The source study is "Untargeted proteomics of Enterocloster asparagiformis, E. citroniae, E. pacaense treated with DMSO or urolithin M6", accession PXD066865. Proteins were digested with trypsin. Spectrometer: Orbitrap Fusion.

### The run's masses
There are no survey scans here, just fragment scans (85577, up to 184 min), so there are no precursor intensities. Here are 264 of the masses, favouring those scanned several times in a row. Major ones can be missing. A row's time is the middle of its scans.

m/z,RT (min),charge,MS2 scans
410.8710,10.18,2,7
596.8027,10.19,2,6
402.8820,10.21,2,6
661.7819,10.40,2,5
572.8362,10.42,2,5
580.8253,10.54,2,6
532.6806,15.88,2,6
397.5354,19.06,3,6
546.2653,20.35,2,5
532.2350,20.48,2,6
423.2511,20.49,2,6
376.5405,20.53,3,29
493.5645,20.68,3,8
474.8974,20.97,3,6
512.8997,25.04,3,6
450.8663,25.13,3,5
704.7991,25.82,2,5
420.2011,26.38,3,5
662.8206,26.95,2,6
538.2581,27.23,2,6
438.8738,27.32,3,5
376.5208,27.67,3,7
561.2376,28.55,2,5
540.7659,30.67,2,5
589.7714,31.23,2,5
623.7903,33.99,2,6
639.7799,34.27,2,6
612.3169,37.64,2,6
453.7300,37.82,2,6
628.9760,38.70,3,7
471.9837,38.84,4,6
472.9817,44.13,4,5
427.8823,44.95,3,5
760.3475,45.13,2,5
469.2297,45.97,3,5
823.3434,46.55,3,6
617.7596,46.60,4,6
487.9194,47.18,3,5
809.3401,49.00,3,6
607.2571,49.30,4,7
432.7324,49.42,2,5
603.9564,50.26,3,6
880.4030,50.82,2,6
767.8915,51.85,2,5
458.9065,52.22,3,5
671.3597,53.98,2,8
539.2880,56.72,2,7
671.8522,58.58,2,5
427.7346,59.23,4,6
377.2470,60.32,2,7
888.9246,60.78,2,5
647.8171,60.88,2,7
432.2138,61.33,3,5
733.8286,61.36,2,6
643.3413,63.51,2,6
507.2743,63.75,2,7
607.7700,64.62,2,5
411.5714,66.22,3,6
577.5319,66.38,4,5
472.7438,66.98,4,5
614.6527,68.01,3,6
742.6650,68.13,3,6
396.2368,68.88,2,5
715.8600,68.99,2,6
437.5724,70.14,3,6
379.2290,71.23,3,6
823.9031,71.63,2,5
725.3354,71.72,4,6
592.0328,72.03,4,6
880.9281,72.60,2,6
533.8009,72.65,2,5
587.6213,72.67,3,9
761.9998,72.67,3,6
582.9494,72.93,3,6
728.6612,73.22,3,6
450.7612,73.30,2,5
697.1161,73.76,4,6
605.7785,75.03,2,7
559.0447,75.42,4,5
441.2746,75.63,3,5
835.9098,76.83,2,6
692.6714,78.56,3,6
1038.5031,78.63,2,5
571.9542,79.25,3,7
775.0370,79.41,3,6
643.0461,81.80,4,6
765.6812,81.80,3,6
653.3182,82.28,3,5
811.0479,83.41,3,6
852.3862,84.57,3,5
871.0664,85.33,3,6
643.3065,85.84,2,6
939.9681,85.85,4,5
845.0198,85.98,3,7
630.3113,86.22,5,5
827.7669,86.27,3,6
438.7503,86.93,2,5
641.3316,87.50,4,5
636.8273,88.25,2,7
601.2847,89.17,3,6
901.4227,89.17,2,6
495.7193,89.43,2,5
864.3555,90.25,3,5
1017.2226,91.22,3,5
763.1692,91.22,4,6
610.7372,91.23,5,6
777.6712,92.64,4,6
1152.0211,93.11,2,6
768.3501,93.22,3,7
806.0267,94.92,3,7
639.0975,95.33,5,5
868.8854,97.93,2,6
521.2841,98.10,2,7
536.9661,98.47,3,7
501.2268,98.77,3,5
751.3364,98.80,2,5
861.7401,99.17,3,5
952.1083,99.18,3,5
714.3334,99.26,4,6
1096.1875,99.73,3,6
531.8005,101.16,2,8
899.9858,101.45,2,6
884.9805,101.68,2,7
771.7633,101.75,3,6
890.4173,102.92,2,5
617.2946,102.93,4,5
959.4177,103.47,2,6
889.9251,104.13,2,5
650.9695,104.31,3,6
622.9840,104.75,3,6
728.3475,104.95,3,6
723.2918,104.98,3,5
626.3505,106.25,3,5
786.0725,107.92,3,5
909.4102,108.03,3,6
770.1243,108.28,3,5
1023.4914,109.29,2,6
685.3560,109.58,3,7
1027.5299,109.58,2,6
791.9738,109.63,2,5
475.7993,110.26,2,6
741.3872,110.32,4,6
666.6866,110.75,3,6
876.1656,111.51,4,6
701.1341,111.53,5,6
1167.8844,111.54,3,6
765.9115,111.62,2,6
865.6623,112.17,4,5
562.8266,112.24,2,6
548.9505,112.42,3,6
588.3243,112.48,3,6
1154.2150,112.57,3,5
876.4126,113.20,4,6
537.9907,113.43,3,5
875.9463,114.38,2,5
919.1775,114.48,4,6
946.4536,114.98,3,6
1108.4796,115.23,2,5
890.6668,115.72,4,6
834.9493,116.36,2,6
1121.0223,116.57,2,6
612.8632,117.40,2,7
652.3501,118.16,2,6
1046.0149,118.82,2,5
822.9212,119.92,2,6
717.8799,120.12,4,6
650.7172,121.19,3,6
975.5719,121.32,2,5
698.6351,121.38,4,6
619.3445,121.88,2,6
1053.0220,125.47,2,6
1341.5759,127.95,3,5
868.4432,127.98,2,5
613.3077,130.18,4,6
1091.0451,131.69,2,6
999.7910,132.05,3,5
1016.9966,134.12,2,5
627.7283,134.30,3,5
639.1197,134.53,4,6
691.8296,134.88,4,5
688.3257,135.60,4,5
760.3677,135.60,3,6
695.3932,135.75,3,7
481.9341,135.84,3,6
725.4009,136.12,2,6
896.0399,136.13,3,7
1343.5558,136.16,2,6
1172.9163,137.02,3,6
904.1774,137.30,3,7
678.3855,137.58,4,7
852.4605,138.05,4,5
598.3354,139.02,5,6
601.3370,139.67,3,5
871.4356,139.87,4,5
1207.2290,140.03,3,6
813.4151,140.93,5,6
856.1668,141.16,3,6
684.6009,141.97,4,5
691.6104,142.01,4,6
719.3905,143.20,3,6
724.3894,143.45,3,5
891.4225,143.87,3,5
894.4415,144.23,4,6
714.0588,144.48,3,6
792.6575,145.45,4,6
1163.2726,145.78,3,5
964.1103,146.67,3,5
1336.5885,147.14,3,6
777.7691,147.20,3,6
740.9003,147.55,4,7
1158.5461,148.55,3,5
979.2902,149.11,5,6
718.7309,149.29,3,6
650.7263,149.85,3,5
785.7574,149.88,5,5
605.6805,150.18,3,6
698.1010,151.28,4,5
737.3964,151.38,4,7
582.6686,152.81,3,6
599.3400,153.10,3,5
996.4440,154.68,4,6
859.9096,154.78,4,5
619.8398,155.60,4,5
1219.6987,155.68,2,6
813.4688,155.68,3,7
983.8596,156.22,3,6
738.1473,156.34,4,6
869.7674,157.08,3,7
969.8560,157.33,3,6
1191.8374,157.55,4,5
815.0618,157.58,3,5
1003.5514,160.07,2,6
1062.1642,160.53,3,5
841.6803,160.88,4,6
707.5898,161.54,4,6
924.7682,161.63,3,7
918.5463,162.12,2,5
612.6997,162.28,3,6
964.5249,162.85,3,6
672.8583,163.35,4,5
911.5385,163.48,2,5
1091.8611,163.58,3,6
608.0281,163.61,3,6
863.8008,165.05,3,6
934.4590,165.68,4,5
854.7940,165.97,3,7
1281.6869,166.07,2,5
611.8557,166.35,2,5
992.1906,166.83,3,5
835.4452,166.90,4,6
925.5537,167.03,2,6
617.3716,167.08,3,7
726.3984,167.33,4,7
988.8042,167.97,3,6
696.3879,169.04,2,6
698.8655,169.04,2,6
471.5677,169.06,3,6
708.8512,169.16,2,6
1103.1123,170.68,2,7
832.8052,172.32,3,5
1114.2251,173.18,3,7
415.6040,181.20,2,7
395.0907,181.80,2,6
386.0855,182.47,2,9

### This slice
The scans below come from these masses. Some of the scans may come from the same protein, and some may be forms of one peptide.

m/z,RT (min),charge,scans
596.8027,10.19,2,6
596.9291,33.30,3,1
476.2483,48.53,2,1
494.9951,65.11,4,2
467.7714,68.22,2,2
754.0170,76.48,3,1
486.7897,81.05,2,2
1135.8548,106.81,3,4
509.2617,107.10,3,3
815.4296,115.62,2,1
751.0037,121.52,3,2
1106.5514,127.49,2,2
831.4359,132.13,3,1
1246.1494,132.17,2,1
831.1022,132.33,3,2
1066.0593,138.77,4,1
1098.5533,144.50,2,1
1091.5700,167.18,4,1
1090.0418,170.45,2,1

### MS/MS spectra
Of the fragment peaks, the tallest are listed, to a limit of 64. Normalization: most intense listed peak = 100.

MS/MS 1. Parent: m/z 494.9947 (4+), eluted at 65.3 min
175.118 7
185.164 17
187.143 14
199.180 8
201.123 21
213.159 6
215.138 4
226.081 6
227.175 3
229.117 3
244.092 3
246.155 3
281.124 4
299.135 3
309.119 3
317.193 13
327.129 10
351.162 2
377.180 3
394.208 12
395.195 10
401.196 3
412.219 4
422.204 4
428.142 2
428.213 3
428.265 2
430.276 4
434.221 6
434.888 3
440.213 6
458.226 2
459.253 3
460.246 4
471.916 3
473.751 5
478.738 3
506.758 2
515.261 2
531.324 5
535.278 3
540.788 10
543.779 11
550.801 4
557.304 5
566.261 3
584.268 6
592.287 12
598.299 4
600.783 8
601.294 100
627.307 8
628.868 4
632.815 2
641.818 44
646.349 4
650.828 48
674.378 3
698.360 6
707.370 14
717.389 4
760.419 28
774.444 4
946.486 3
Putative IDs: none found

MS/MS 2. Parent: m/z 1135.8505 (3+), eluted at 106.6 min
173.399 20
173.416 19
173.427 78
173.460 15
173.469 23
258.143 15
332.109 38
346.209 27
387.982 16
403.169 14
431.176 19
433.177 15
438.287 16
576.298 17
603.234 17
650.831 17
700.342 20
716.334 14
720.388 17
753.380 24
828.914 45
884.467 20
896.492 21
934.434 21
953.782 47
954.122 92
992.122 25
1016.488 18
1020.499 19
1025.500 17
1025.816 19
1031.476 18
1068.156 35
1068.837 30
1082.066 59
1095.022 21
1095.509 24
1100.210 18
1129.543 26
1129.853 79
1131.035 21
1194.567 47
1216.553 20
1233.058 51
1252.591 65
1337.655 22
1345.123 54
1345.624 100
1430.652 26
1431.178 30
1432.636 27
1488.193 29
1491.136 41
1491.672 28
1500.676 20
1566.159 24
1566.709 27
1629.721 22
Putative IDs:
1. SDEVDGIWDKAESSNDLNERYELYTEAQK picked at isotope +1 (70%)
2. SDEVDGIWDKAESSN[Deamidated]DLNERYELYTEAQK (20%)
3. none of these (10%)
Deamidation and a 13C precursor both add about 1 Da.
Source protein: ABC transporter, substrate-binding protein, family 5 (CLOSTASPAR_00787, C0CUY6, [Clostridium] asparagiforme)
Peaks accounted for (best match): 258.143 y2-17, 332.109 b3, 346.209 y3, 431.176 b4, 576.298 y5, 603.234 b6, 650.831 y10^2, 828.914 y13^2, 934.434 y15-18^2, 1129.853 precursor-17^3, 1194.567 y20^2, 1216.553 b11, 1345.123 y22^2, 1345.624 y22^2 M+1, 1432.636 b13, 1629.721 b28^2

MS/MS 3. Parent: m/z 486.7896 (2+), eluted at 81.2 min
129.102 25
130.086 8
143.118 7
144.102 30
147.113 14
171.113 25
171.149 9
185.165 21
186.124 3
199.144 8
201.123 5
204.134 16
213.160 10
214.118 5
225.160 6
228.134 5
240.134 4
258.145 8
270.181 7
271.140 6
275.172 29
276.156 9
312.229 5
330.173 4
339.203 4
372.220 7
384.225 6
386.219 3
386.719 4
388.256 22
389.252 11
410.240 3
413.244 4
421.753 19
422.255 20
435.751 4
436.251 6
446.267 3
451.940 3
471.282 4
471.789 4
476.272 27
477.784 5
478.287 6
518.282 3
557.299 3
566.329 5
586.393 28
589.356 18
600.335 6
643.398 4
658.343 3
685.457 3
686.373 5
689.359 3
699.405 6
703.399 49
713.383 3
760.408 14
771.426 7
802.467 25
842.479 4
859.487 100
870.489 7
Putative IDs:
1. IGVNLSIEK (99%)
Source protein: ABC transporter, substrate-binding protein, family 5 (CLOSTASPAR_00787, C0CUY6, [Clostridium] asparagiforme)
Peaks accounted for: 129.102 y1-18, 130.086 y1-17, 143.118 a2, 147.113 y1, 171.113 b2, 186.124 VN-28 internal, 201.123 LS internal, 214.118 VN internal, 228.134 NL internal, 258.145 y2-18, 270.181 b3, 271.140 GVN internal, 276.156 y2, 384.225 b4, 476.272 y4, 477.784 precursor-18^2, 478.287 precursor-18^2 M+1, 566.329 b6-18, 589.356 y5, 686.373 y6-17, 703.399 y6, 802.467 y7, 859.487 y8

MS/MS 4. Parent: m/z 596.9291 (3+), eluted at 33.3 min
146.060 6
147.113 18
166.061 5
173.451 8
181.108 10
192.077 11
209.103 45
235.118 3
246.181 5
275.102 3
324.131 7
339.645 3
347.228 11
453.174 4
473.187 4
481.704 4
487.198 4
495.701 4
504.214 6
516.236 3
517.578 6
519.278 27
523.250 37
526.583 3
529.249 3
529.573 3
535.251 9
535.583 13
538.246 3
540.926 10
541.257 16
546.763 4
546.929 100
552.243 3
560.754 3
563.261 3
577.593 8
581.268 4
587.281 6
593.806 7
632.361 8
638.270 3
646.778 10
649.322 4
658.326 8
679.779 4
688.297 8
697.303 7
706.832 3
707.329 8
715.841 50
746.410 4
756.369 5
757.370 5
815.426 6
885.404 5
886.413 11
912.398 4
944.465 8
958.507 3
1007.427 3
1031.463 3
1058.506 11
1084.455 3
Putative IDs: unknown

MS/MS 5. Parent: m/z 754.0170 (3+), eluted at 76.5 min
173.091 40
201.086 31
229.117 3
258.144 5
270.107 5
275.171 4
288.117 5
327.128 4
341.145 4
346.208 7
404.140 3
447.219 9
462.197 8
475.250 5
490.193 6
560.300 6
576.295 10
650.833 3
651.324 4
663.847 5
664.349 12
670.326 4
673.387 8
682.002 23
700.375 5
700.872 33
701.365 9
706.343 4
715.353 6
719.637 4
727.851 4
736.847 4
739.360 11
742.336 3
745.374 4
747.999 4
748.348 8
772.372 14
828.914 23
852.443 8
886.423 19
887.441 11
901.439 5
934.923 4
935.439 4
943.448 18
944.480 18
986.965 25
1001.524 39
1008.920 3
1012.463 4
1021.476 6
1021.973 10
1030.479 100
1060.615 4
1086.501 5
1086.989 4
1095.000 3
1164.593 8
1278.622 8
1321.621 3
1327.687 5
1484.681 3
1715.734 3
Putative IDs:
1. AESSNDLNERYELYTEAQK (99%)
Source protein: ABC transporter, substrate-binding protein, family 5 (CLOSTASPAR_00787, C0CUY6, [Clostridium] asparagiforme)
Peaks accounted for: 173.091 a2, 201.086 b2, 229.117 DL internal, 258.144 y2-17, 270.107 b3-18, 275.171 y2, 288.117 b3, 346.208 y3, 404.140 SSND internal, 475.250 y4, 576.295 y5, 650.833 y10^2, 706.343 y11-18^2, 715.353 y11^2, 739.360 y6, 772.372 y12^2, 828.914 y13^2, 852.443 y7, 886.423 y14^2, 943.448 y15^2, 986.965 y16^2, 1021.476 y17-18^2, 1021.973 y17-17^2, 1030.479 y17^2, 1095.000 y18^2

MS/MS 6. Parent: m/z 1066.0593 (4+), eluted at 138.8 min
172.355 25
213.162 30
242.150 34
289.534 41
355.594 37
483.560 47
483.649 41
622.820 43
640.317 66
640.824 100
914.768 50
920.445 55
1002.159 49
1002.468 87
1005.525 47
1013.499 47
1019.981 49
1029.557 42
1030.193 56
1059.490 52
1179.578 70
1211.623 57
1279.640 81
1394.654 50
Putative IDs: unknown

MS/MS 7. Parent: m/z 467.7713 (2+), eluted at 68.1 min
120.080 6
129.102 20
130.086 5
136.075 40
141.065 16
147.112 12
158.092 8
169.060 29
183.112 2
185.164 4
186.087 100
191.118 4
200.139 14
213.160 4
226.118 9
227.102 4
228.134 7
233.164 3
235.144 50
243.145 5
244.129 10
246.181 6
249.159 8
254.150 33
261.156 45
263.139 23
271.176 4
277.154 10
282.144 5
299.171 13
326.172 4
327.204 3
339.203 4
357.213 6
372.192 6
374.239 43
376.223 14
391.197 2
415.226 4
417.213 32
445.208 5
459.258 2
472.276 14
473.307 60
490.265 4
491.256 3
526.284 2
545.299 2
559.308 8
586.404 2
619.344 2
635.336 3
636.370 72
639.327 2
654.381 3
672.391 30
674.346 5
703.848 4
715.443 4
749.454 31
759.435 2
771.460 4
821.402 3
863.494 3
Putative IDs:
1. ANIYVLNK (99%)
Source protein: ABC transporter, substrate-binding protein, family 5 (CLOSTASPAR_00787, C0CUY6, [Clostridium] asparagiforme)
Peaks accounted for: 129.102 y1-18, 130.086 y1-17, 136.075 Y immonium, 147.112 y1, 158.092 a2, 169.060 b2-17, 185.164 VL-28 internal, 186.087 b2, 200.139 NI-28 internal, 213.160 VL internal, 228.134 NI internal, 235.144 YV-28 internal, 243.145 y2-18, 244.129 y2-17, 249.159 IY-28 internal, 261.156 y2, 263.139 YV internal, 271.176 a3, 277.154 IY internal, 282.144 b3-17, 299.171 b3, 327.204 VLN internal, 357.213 y3-17, 374.239 y3, 376.223 IYV internal, 391.197 NIY internal, 445.208 b4-17, 459.258 precursor-17^2, 473.307 y4, 490.265 NIYV internal, 619.344 y5-17, 636.370 y5, 749.454 y6, 863.494 y7

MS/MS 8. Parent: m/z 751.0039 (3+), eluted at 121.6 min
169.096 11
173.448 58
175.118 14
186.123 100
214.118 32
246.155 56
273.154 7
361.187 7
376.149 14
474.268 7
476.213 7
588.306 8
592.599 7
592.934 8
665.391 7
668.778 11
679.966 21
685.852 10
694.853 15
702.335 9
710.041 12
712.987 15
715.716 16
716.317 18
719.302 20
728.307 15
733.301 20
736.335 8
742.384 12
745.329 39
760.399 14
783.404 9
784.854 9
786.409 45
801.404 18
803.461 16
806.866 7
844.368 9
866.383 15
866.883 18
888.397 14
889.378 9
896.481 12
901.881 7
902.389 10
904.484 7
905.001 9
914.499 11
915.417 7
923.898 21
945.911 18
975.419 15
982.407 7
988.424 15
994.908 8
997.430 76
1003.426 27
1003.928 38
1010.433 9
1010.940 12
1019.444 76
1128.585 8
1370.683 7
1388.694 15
Putative IDs: no peptide assigned

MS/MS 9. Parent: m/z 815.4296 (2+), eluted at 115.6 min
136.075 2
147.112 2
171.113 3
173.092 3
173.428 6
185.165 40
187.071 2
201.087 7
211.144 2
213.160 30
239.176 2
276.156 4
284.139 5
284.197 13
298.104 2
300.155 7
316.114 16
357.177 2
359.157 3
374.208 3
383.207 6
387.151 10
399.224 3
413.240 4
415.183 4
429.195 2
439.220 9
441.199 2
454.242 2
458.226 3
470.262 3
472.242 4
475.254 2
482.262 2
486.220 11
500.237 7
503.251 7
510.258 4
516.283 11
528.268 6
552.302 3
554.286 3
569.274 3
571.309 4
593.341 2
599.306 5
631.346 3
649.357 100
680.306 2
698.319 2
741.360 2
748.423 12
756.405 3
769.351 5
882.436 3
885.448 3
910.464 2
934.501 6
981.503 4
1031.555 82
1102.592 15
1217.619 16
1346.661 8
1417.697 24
Putative IDs:
1. IVAEDAPWVPLYEK (99%)
Source protein: ABC transporter, substrate-binding protein, family 5 (CLOSTASPAR_00787, C0CUY6, [Clostridium] asparagiforme)
Peaks accounted for: 136.075 Y immonium, 147.112 y1, 171.113 VA internal, 173.092 AE-28 internal, 185.165 a2, 187.071 DA internal, 201.087 AE internal, 211.144 PL internal, 213.160 b2, 276.156 y2, 284.139 PW internal, 284.197 b3, 298.104 AED-18 internal, 300.155 VAE internal, 316.114 AED internal, 374.208 PLY internal, 383.207 PWV internal, 387.151 AEDA internal, 413.240 b4, 415.183 VAED internal, 439.220 y3, 454.242 APWV internal, 503.251 PLYE internal, 510.258 b5-18, 516.283 y8^2, 528.268 b5, 552.302 y4, 571.309 a6, 593.341 PWVPL internal, 599.306 b6, 631.346 y5-18, 649.357 y5, 748.423 y6, 756.405 PWVPLY internal, 882.436 b8, 934.501 y7, 981.503 b9, 1031.555 y8, 1102.592 y9, 1217.619 y10, 1346.661 y11, 1417.697 y12

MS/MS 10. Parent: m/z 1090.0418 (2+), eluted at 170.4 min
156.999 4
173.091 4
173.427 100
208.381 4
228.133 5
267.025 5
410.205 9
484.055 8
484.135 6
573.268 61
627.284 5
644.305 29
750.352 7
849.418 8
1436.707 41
Putative IDs:
1. [Gln->pyro-Glu]-QALNYAVPYDVIVNDVMSGK (90%)
Source protein: ABC transporter, substrate-binding protein, family 5 (CLOSTASPAR_00787, C0CUY6, [Clostridium] asparagiforme)
Peaks accounted for: 228.133 LN internal, 410.205 b4, 573.268 b5, 627.284 b6-17, 644.305 b6, 750.352 y7, 849.418 y8, 1436.707 y13

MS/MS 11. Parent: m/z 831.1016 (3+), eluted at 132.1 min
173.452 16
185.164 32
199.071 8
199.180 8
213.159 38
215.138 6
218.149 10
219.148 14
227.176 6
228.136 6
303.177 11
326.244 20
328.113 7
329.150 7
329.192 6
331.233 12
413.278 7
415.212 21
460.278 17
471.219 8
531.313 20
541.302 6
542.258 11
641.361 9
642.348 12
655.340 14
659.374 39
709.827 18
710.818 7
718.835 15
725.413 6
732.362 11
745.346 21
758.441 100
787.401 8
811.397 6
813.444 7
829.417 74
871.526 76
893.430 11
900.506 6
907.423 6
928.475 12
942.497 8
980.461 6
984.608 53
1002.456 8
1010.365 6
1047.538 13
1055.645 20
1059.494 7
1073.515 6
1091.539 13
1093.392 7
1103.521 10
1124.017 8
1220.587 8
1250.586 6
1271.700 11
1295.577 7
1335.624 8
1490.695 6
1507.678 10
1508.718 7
Putative IDs:
1. LVISTGNQDYEDTAILVQAELAK (99%)
Source protein: ABC transporter, substrate-binding protein, family 5 (CLOSTASPAR_00787, C0CUY6, [Clostridium] asparagiforme)
Peaks accounted for: 185.164 a2, 199.180 IL-28 internal, 213.159 b2, 218.149 y2, 227.176 IL internal, 228.136 VQ internal, 326.244 b3, 331.233 y3, 413.278 b4, 460.278 y4, 531.313 y5, 641.361 y6-18, 642.348 y6-17, 659.374 y6, 758.441 y7, 813.444 b8, 871.526 y8, 928.475 b9, 984.608 y9, 1055.645 y10, 1073.515 b10-18, 1091.539 b10, 1220.587 b11, 1271.700 y12, 1335.624 b12, 1507.678 b14

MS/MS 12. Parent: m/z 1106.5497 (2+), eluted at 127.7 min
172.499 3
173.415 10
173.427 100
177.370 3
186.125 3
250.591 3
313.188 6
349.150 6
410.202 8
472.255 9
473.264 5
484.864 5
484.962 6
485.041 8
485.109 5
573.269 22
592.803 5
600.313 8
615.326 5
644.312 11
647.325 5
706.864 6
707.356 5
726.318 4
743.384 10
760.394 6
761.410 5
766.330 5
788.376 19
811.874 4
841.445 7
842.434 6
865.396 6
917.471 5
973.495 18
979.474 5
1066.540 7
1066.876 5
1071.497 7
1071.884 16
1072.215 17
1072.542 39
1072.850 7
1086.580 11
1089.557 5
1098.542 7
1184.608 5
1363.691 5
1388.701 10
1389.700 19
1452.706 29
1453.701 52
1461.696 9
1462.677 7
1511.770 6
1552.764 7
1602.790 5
Putative IDs:
1. QALNYAVPYDVIVNDVM[Oxidation]SGK (60%)
2. none of these (40%)
Source protein: ABC transporter, substrate-binding protein, family 5 (CLOSTASPAR_00787, C0CUY6, [Clostridium] asparagiforme), if the peptide is right
Peaks accounted for: 313.188 b3, 410.202 b4-17, 573.269 b5-17, 644.312 b6-17, 743.384 b7-17, 760.394 b7, 766.330 y7, 865.396 y8, 1388.701 y13-64, 1452.706 y13

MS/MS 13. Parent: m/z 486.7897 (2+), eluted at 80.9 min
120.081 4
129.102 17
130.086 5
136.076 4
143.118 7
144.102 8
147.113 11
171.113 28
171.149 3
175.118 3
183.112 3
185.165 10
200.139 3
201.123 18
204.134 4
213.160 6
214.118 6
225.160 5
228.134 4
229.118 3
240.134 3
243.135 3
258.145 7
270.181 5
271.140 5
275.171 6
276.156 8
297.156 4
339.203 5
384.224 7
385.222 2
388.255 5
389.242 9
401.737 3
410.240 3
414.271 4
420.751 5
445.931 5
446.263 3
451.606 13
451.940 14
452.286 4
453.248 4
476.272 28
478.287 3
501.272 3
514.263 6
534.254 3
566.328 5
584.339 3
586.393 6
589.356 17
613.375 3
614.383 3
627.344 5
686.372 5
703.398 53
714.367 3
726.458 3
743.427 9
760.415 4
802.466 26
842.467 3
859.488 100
Same precursor as scan 3 and at about the same time. Shared peaks include that scan's b4, y1, y2, y4, y5, y6, y7 and y8.
Putative IDs:
1. IGVNLSIEK (99%)
Source protein: ABC transporter, substrate-binding protein, family 5 (CLOSTASPAR_00787, C0CUY6, [Clostridium] asparagiforme)
Peaks accounted for: 129.102 y1-18, 130.086 y1-17, 143.118 a2, 147.113 y1, 171.113 b2, 183.112 LS-18 internal, 200.139 NL-28 internal, 201.123 LS internal, 214.118 VN internal, 228.134 NL internal, 243.135 IE internal, 258.145 y2-18, 270.181 b3, 271.140 GVN internal, 276.156 y2, 384.224 b4, 389.242 y3, 401.737 y7^2, 476.272 y4, 566.328 b6-18, 584.339 b6, 589.356 y5, 686.372 y6-17, 703.398 y6, 802.466 y7, 842.467 y8-17, 859.488 y8

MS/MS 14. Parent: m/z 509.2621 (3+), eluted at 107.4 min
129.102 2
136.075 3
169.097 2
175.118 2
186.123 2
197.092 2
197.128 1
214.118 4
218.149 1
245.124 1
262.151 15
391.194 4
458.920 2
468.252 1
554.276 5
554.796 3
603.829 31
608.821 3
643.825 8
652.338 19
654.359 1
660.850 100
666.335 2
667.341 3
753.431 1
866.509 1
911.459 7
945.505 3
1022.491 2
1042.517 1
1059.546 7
Putative IDs: no peptide assigned

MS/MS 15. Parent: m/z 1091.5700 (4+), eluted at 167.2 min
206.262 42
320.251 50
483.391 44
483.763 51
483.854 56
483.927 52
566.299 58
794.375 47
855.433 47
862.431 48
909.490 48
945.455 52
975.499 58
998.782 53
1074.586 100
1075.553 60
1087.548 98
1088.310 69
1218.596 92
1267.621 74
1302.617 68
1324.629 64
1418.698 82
Putative IDs: no reliable match

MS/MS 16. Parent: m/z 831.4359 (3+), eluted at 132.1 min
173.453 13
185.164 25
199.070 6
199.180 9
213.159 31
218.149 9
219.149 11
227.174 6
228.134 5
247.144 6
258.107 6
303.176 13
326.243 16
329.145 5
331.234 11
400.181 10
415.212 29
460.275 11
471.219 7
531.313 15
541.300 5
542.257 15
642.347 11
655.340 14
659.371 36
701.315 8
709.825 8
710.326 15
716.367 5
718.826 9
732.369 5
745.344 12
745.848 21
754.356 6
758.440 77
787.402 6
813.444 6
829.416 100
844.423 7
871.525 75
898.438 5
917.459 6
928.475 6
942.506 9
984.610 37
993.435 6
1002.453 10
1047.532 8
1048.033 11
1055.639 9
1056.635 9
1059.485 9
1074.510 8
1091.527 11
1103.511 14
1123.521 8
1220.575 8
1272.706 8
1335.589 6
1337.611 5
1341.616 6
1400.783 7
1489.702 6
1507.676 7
Putative IDs:
1. LVISTGNQDYEDTAILVQAELAK picked at isotope +1 (99%)
Source protein: ABC transporter, substrate-binding protein, family 5 (CLOSTASPAR_00787, C0CUY6, [Clostridium] asparagiforme)
Peaks accounted for: 185.164 a2, 199.180 IL-28 internal, 213.159 b2, 218.149 y2, 227.174 IL internal, 228.134 VQ internal, 326.243 b3, 329.145 QAE internal, 331.234 y3, 460.275 y4, 531.313 y5, 642.347 y6-17, 659.371 y6, 758.440 y7, 813.444 b8, 871.525 y8, 928.475 b9, 984.610 y9, 1055.639 y10, 1056.635 y10 M+1, 1074.510 b10-17, 1091.527 b10, 1220.575 b11, 1335.589 b12, 1507.676 b14

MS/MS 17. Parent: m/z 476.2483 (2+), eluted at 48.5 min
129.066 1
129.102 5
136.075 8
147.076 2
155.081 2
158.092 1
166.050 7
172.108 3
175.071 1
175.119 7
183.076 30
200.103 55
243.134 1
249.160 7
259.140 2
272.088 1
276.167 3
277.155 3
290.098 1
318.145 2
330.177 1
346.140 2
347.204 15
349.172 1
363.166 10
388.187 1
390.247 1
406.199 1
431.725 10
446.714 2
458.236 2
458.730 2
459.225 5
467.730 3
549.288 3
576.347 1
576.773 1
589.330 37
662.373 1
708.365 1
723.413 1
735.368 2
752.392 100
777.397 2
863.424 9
Putative IDs:
1. AQYLEATR (90%)
Source protein: ABC transporter, substrate-binding protein, family 5 (CLOSTASPAR_00787, C0CUY6, [Clostridium] asparagiforme)
Peaks accounted for: 136.075 Y immonium, 158.092 y1-17, 172.108 a2, 175.119 y1, 183.076 b2-17, 200.103 b2, 243.134 LE internal, 249.160 YL-28 internal, 259.140 y2-17, 276.167 y2, 277.155 YL internal, 330.177 y3-17, 346.140 b3-17, 347.204 y3, 363.166 b3, 388.187 YLE-18 internal, 406.199 YLE internal, 431.725 y7-18^2, 458.236 b4-18, 459.225 b4-17, 467.730 precursor-17^2, 589.330 y5, 735.368 y6-17, 752.392 y6, 863.424 y7-17

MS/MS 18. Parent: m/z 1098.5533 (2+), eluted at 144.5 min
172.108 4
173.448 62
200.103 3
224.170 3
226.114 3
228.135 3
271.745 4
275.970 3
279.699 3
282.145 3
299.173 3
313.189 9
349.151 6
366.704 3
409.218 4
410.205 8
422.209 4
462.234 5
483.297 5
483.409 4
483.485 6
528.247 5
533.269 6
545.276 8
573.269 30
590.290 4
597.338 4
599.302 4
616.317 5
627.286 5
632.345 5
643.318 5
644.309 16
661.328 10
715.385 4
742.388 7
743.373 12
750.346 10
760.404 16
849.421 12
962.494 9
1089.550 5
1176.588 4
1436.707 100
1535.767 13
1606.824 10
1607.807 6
Compared with scan 10, the neutral mass is about 17.02 Da heavier. Recurring here: scan 10's y7, y8 and y13. Moved by the same mass: scan 10's b5 to 590.290, b6 to 661.328.
Putative IDs:
1. QALNYAVPYDVIVNDVMSGK (99%)
Source protein: ABC transporter, substrate-binding protein, family 5 (CLOSTASPAR_00787, C0CUY6, [Clostridium] asparagiforme)
Peaks accounted for: 172.108 a2, 200.103 b2, 228.135 LN internal, 299.173 ALN internal, 313.189 b3, 349.151 NYA internal, 409.218 b4-18, 410.205 b4-17, 422.209 y4, 462.234 ALNY internal, 573.269 b5-17, 590.290 b5, 643.318 b6-18, 644.309 b6-17, 661.328 b6, 742.388 b7-18, 743.373 b7-17, 750.346 y7, 760.404 b7, 849.421 y8, 962.494 y9, 1089.550 precursor-18^2, 1176.588 y11, 1436.707 y13, 1535.767 y14, 1606.824 y15

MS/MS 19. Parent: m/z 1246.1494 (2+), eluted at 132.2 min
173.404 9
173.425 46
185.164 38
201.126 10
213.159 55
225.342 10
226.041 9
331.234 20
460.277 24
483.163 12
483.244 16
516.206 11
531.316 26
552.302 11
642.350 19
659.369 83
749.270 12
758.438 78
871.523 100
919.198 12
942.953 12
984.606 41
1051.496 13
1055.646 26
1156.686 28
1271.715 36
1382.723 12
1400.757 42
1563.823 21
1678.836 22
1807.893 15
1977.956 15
Same neutral mass as scan 11, in a different charge state and at about the same time. The peaks in common include that scan's y4, y5, y6, y7, y8, y9, y10 and y12.
Putative IDs:
1. LVISTGNQDYEDTAILVQAELAK (99%)
Source protein: ABC transporter, substrate-binding protein, family 5 (CLOSTASPAR_00787, C0CUY6, [Clostridium] asparagiforme)
Peaks accounted for: 185.164 a2, 213.159 b2, 331.234 y3, 460.277 y4, 531.316 y5, 642.350 y6-17, 659.369 y6, 758.438 y7, 871.523 y8, 984.606 y9, 1055.646 y10, 1156.686 y11, 1271.715 y12, 1400.757 y13, 1563.823 y14, 1678.836 y15, 1977.956 y18

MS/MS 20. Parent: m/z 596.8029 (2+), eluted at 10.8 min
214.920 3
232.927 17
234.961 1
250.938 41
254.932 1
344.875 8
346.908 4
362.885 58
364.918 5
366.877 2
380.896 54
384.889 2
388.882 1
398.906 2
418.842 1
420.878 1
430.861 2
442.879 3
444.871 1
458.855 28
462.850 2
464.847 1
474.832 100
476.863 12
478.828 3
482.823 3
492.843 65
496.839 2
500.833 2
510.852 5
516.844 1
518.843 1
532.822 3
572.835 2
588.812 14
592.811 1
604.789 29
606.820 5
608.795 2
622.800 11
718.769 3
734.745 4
Putative IDs: unassigned

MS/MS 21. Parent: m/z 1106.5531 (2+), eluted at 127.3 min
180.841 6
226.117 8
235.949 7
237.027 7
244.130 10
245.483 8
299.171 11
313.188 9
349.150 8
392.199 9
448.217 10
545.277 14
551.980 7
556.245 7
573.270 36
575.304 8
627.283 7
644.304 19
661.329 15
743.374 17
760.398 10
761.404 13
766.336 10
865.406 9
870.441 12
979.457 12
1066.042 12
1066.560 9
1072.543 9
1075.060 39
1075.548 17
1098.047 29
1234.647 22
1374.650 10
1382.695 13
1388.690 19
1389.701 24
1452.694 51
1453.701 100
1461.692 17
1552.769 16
Compared with scan 18, this peptide measures about 16.00 Da heavier. The peaks in common include that scan's b3, b6 and b7. Moved by the same mass: scan 18's y7 to 766.336, y8 to 865.406, y13 to 1452.694.
Putative IDs:
1. QALNYAVPYDVIVNDVM[Oxidation]SGK (90%)
Source protein: ABC transporter, substrate-binding protein, family 5 (CLOSTASPAR_00787, C0CUY6, [Clostridium] asparagiforme)
Peaks accounted for: 299.171 ALN internal, 313.188 b3, 349.150 NYA internal, 448.217 NYAV internal, 573.270 b5-17, 644.304 b6-17, 661.329 b6, 743.374 b7-17, 760.398 b7, 766.336 y7, 865.406 y8, 1098.047 precursor-17^2, 1452.694 y13

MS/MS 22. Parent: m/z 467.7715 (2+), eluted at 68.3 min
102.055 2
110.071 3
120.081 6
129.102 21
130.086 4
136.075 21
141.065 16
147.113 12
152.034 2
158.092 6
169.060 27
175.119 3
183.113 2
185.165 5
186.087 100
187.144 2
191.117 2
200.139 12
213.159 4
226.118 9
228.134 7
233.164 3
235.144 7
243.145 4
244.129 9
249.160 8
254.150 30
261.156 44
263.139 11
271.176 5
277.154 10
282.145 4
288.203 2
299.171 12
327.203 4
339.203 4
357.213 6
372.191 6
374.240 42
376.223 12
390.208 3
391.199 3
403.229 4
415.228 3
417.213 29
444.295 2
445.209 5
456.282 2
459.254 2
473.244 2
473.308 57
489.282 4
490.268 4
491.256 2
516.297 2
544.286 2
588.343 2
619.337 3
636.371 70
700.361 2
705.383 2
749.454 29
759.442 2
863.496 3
The same precursor as scan 7 and at about the same time. Recurring here: scan 7's b3, y1, y2, y3, y4, y5, y6 and y7.
Putative IDs:
1. ANIYVLNK (99%)
Source protein: ABC transporter, substrate-binding protein, family 5 (CLOSTASPAR_00787, C0CUY6, [Clostridium] asparagiforme)
Peaks accounted for: 129.102 y1-18, 130.086 y1-17, 136.075 Y immonium, 147.113 y1, 158.092 a2, 169.060 b2-17, 185.165 VL-28 internal, 186.087 b2, 200.139 NI-28 internal, 213.159 VL internal, 228.134 NI internal, 235.144 YV-28 internal, 243.145 y2-18, 244.129 y2-17, 249.160 IY-28 internal, 261.156 y2, 263.139 YV internal, 271.176 a3, 277.154 IY internal, 282.145 b3-17, 299.171 b3, 327.203 VLN internal, 357.213 y3-17, 374.240 y3, 376.223 IYV internal, 391.199 NIY internal, 445.209 b4-17, 456.282 y4-17, 459.254 precursor-17^2, 473.308 y4, 490.268 NIYV internal, 636.371 y5, 749.454 y6, 863.496 y7

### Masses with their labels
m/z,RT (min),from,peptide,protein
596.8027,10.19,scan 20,unassigned,-
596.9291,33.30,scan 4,unassigned,-
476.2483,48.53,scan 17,AQYLEATR,"ABC transporter, substrate-binding protein, family 5 (C0CUY6)"
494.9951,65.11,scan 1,unassigned,-
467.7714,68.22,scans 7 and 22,ANIYVLNK,"ABC transporter, substrate-binding protein, family 5 (C0CUY6)"
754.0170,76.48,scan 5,AESSNDLNERYELYTEAQK,"ABC transporter, substrate-binding protein, family 5 (C0CUY6)"
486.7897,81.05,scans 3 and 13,IGVNLSIEK,"ABC transporter, substrate-binding protein, family 5 (C0CUY6)"
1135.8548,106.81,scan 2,SDEVDGIWDKAESSNDLNERYELYTEAQK picked at isotope +1 (uncertain),"ABC transporter, substrate-binding protein, family 5 (C0CUY6)"
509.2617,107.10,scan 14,unassigned,-
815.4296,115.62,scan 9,IVAEDAPWVPLYEK,"ABC transporter, substrate-binding protein, family 5 (C0CUY6)"
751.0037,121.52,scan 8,unassigned,-
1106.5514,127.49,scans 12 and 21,QALNYAVPYDVIVNDVM[Oxidation]SGK,"ABC transporter, substrate-binding protein, family 5 (C0CUY6)"
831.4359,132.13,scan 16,LVISTGNQDYEDTAILVQAELAK picked at isotope +1,"ABC transporter, substrate-binding protein, family 5 (C0CUY6)"
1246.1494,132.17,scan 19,LVISTGNQDYEDTAILVQAELAK,"ABC transporter, substrate-binding protein, family 5 (C0CUY6)"
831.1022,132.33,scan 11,LVISTGNQDYEDTAILVQAELAK,"ABC transporter, substrate-binding protein, family 5 (C0CUY6)"
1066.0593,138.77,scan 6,unassigned,-
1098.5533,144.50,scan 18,QALNYAVPYDVIVNDVMSGK,"ABC transporter, substrate-binding protein, family 5 (C0CUY6)"
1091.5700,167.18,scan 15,unassigned,-
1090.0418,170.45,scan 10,[Gln->pyro-Glu]-QALNYAVPYDVIVNDVMSGK,"ABC transporter, substrate-binding protein, family 5 (C0CUY6)"

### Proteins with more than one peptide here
- Scans 2, 3, 5, 7, 9, 10, 11, 13, 16, 17, 18, 19, 21 and 22: 8 peptides of ABC transporter, substrate-binding protein, family 5 (CLOSTASPAR_00787, C0CUY6, [Clostridium] asparagiforme). These scans cover residues 338-357, 404-435, 439-446 and 485-535 of its 555 residues. Scan 12 may belong here too.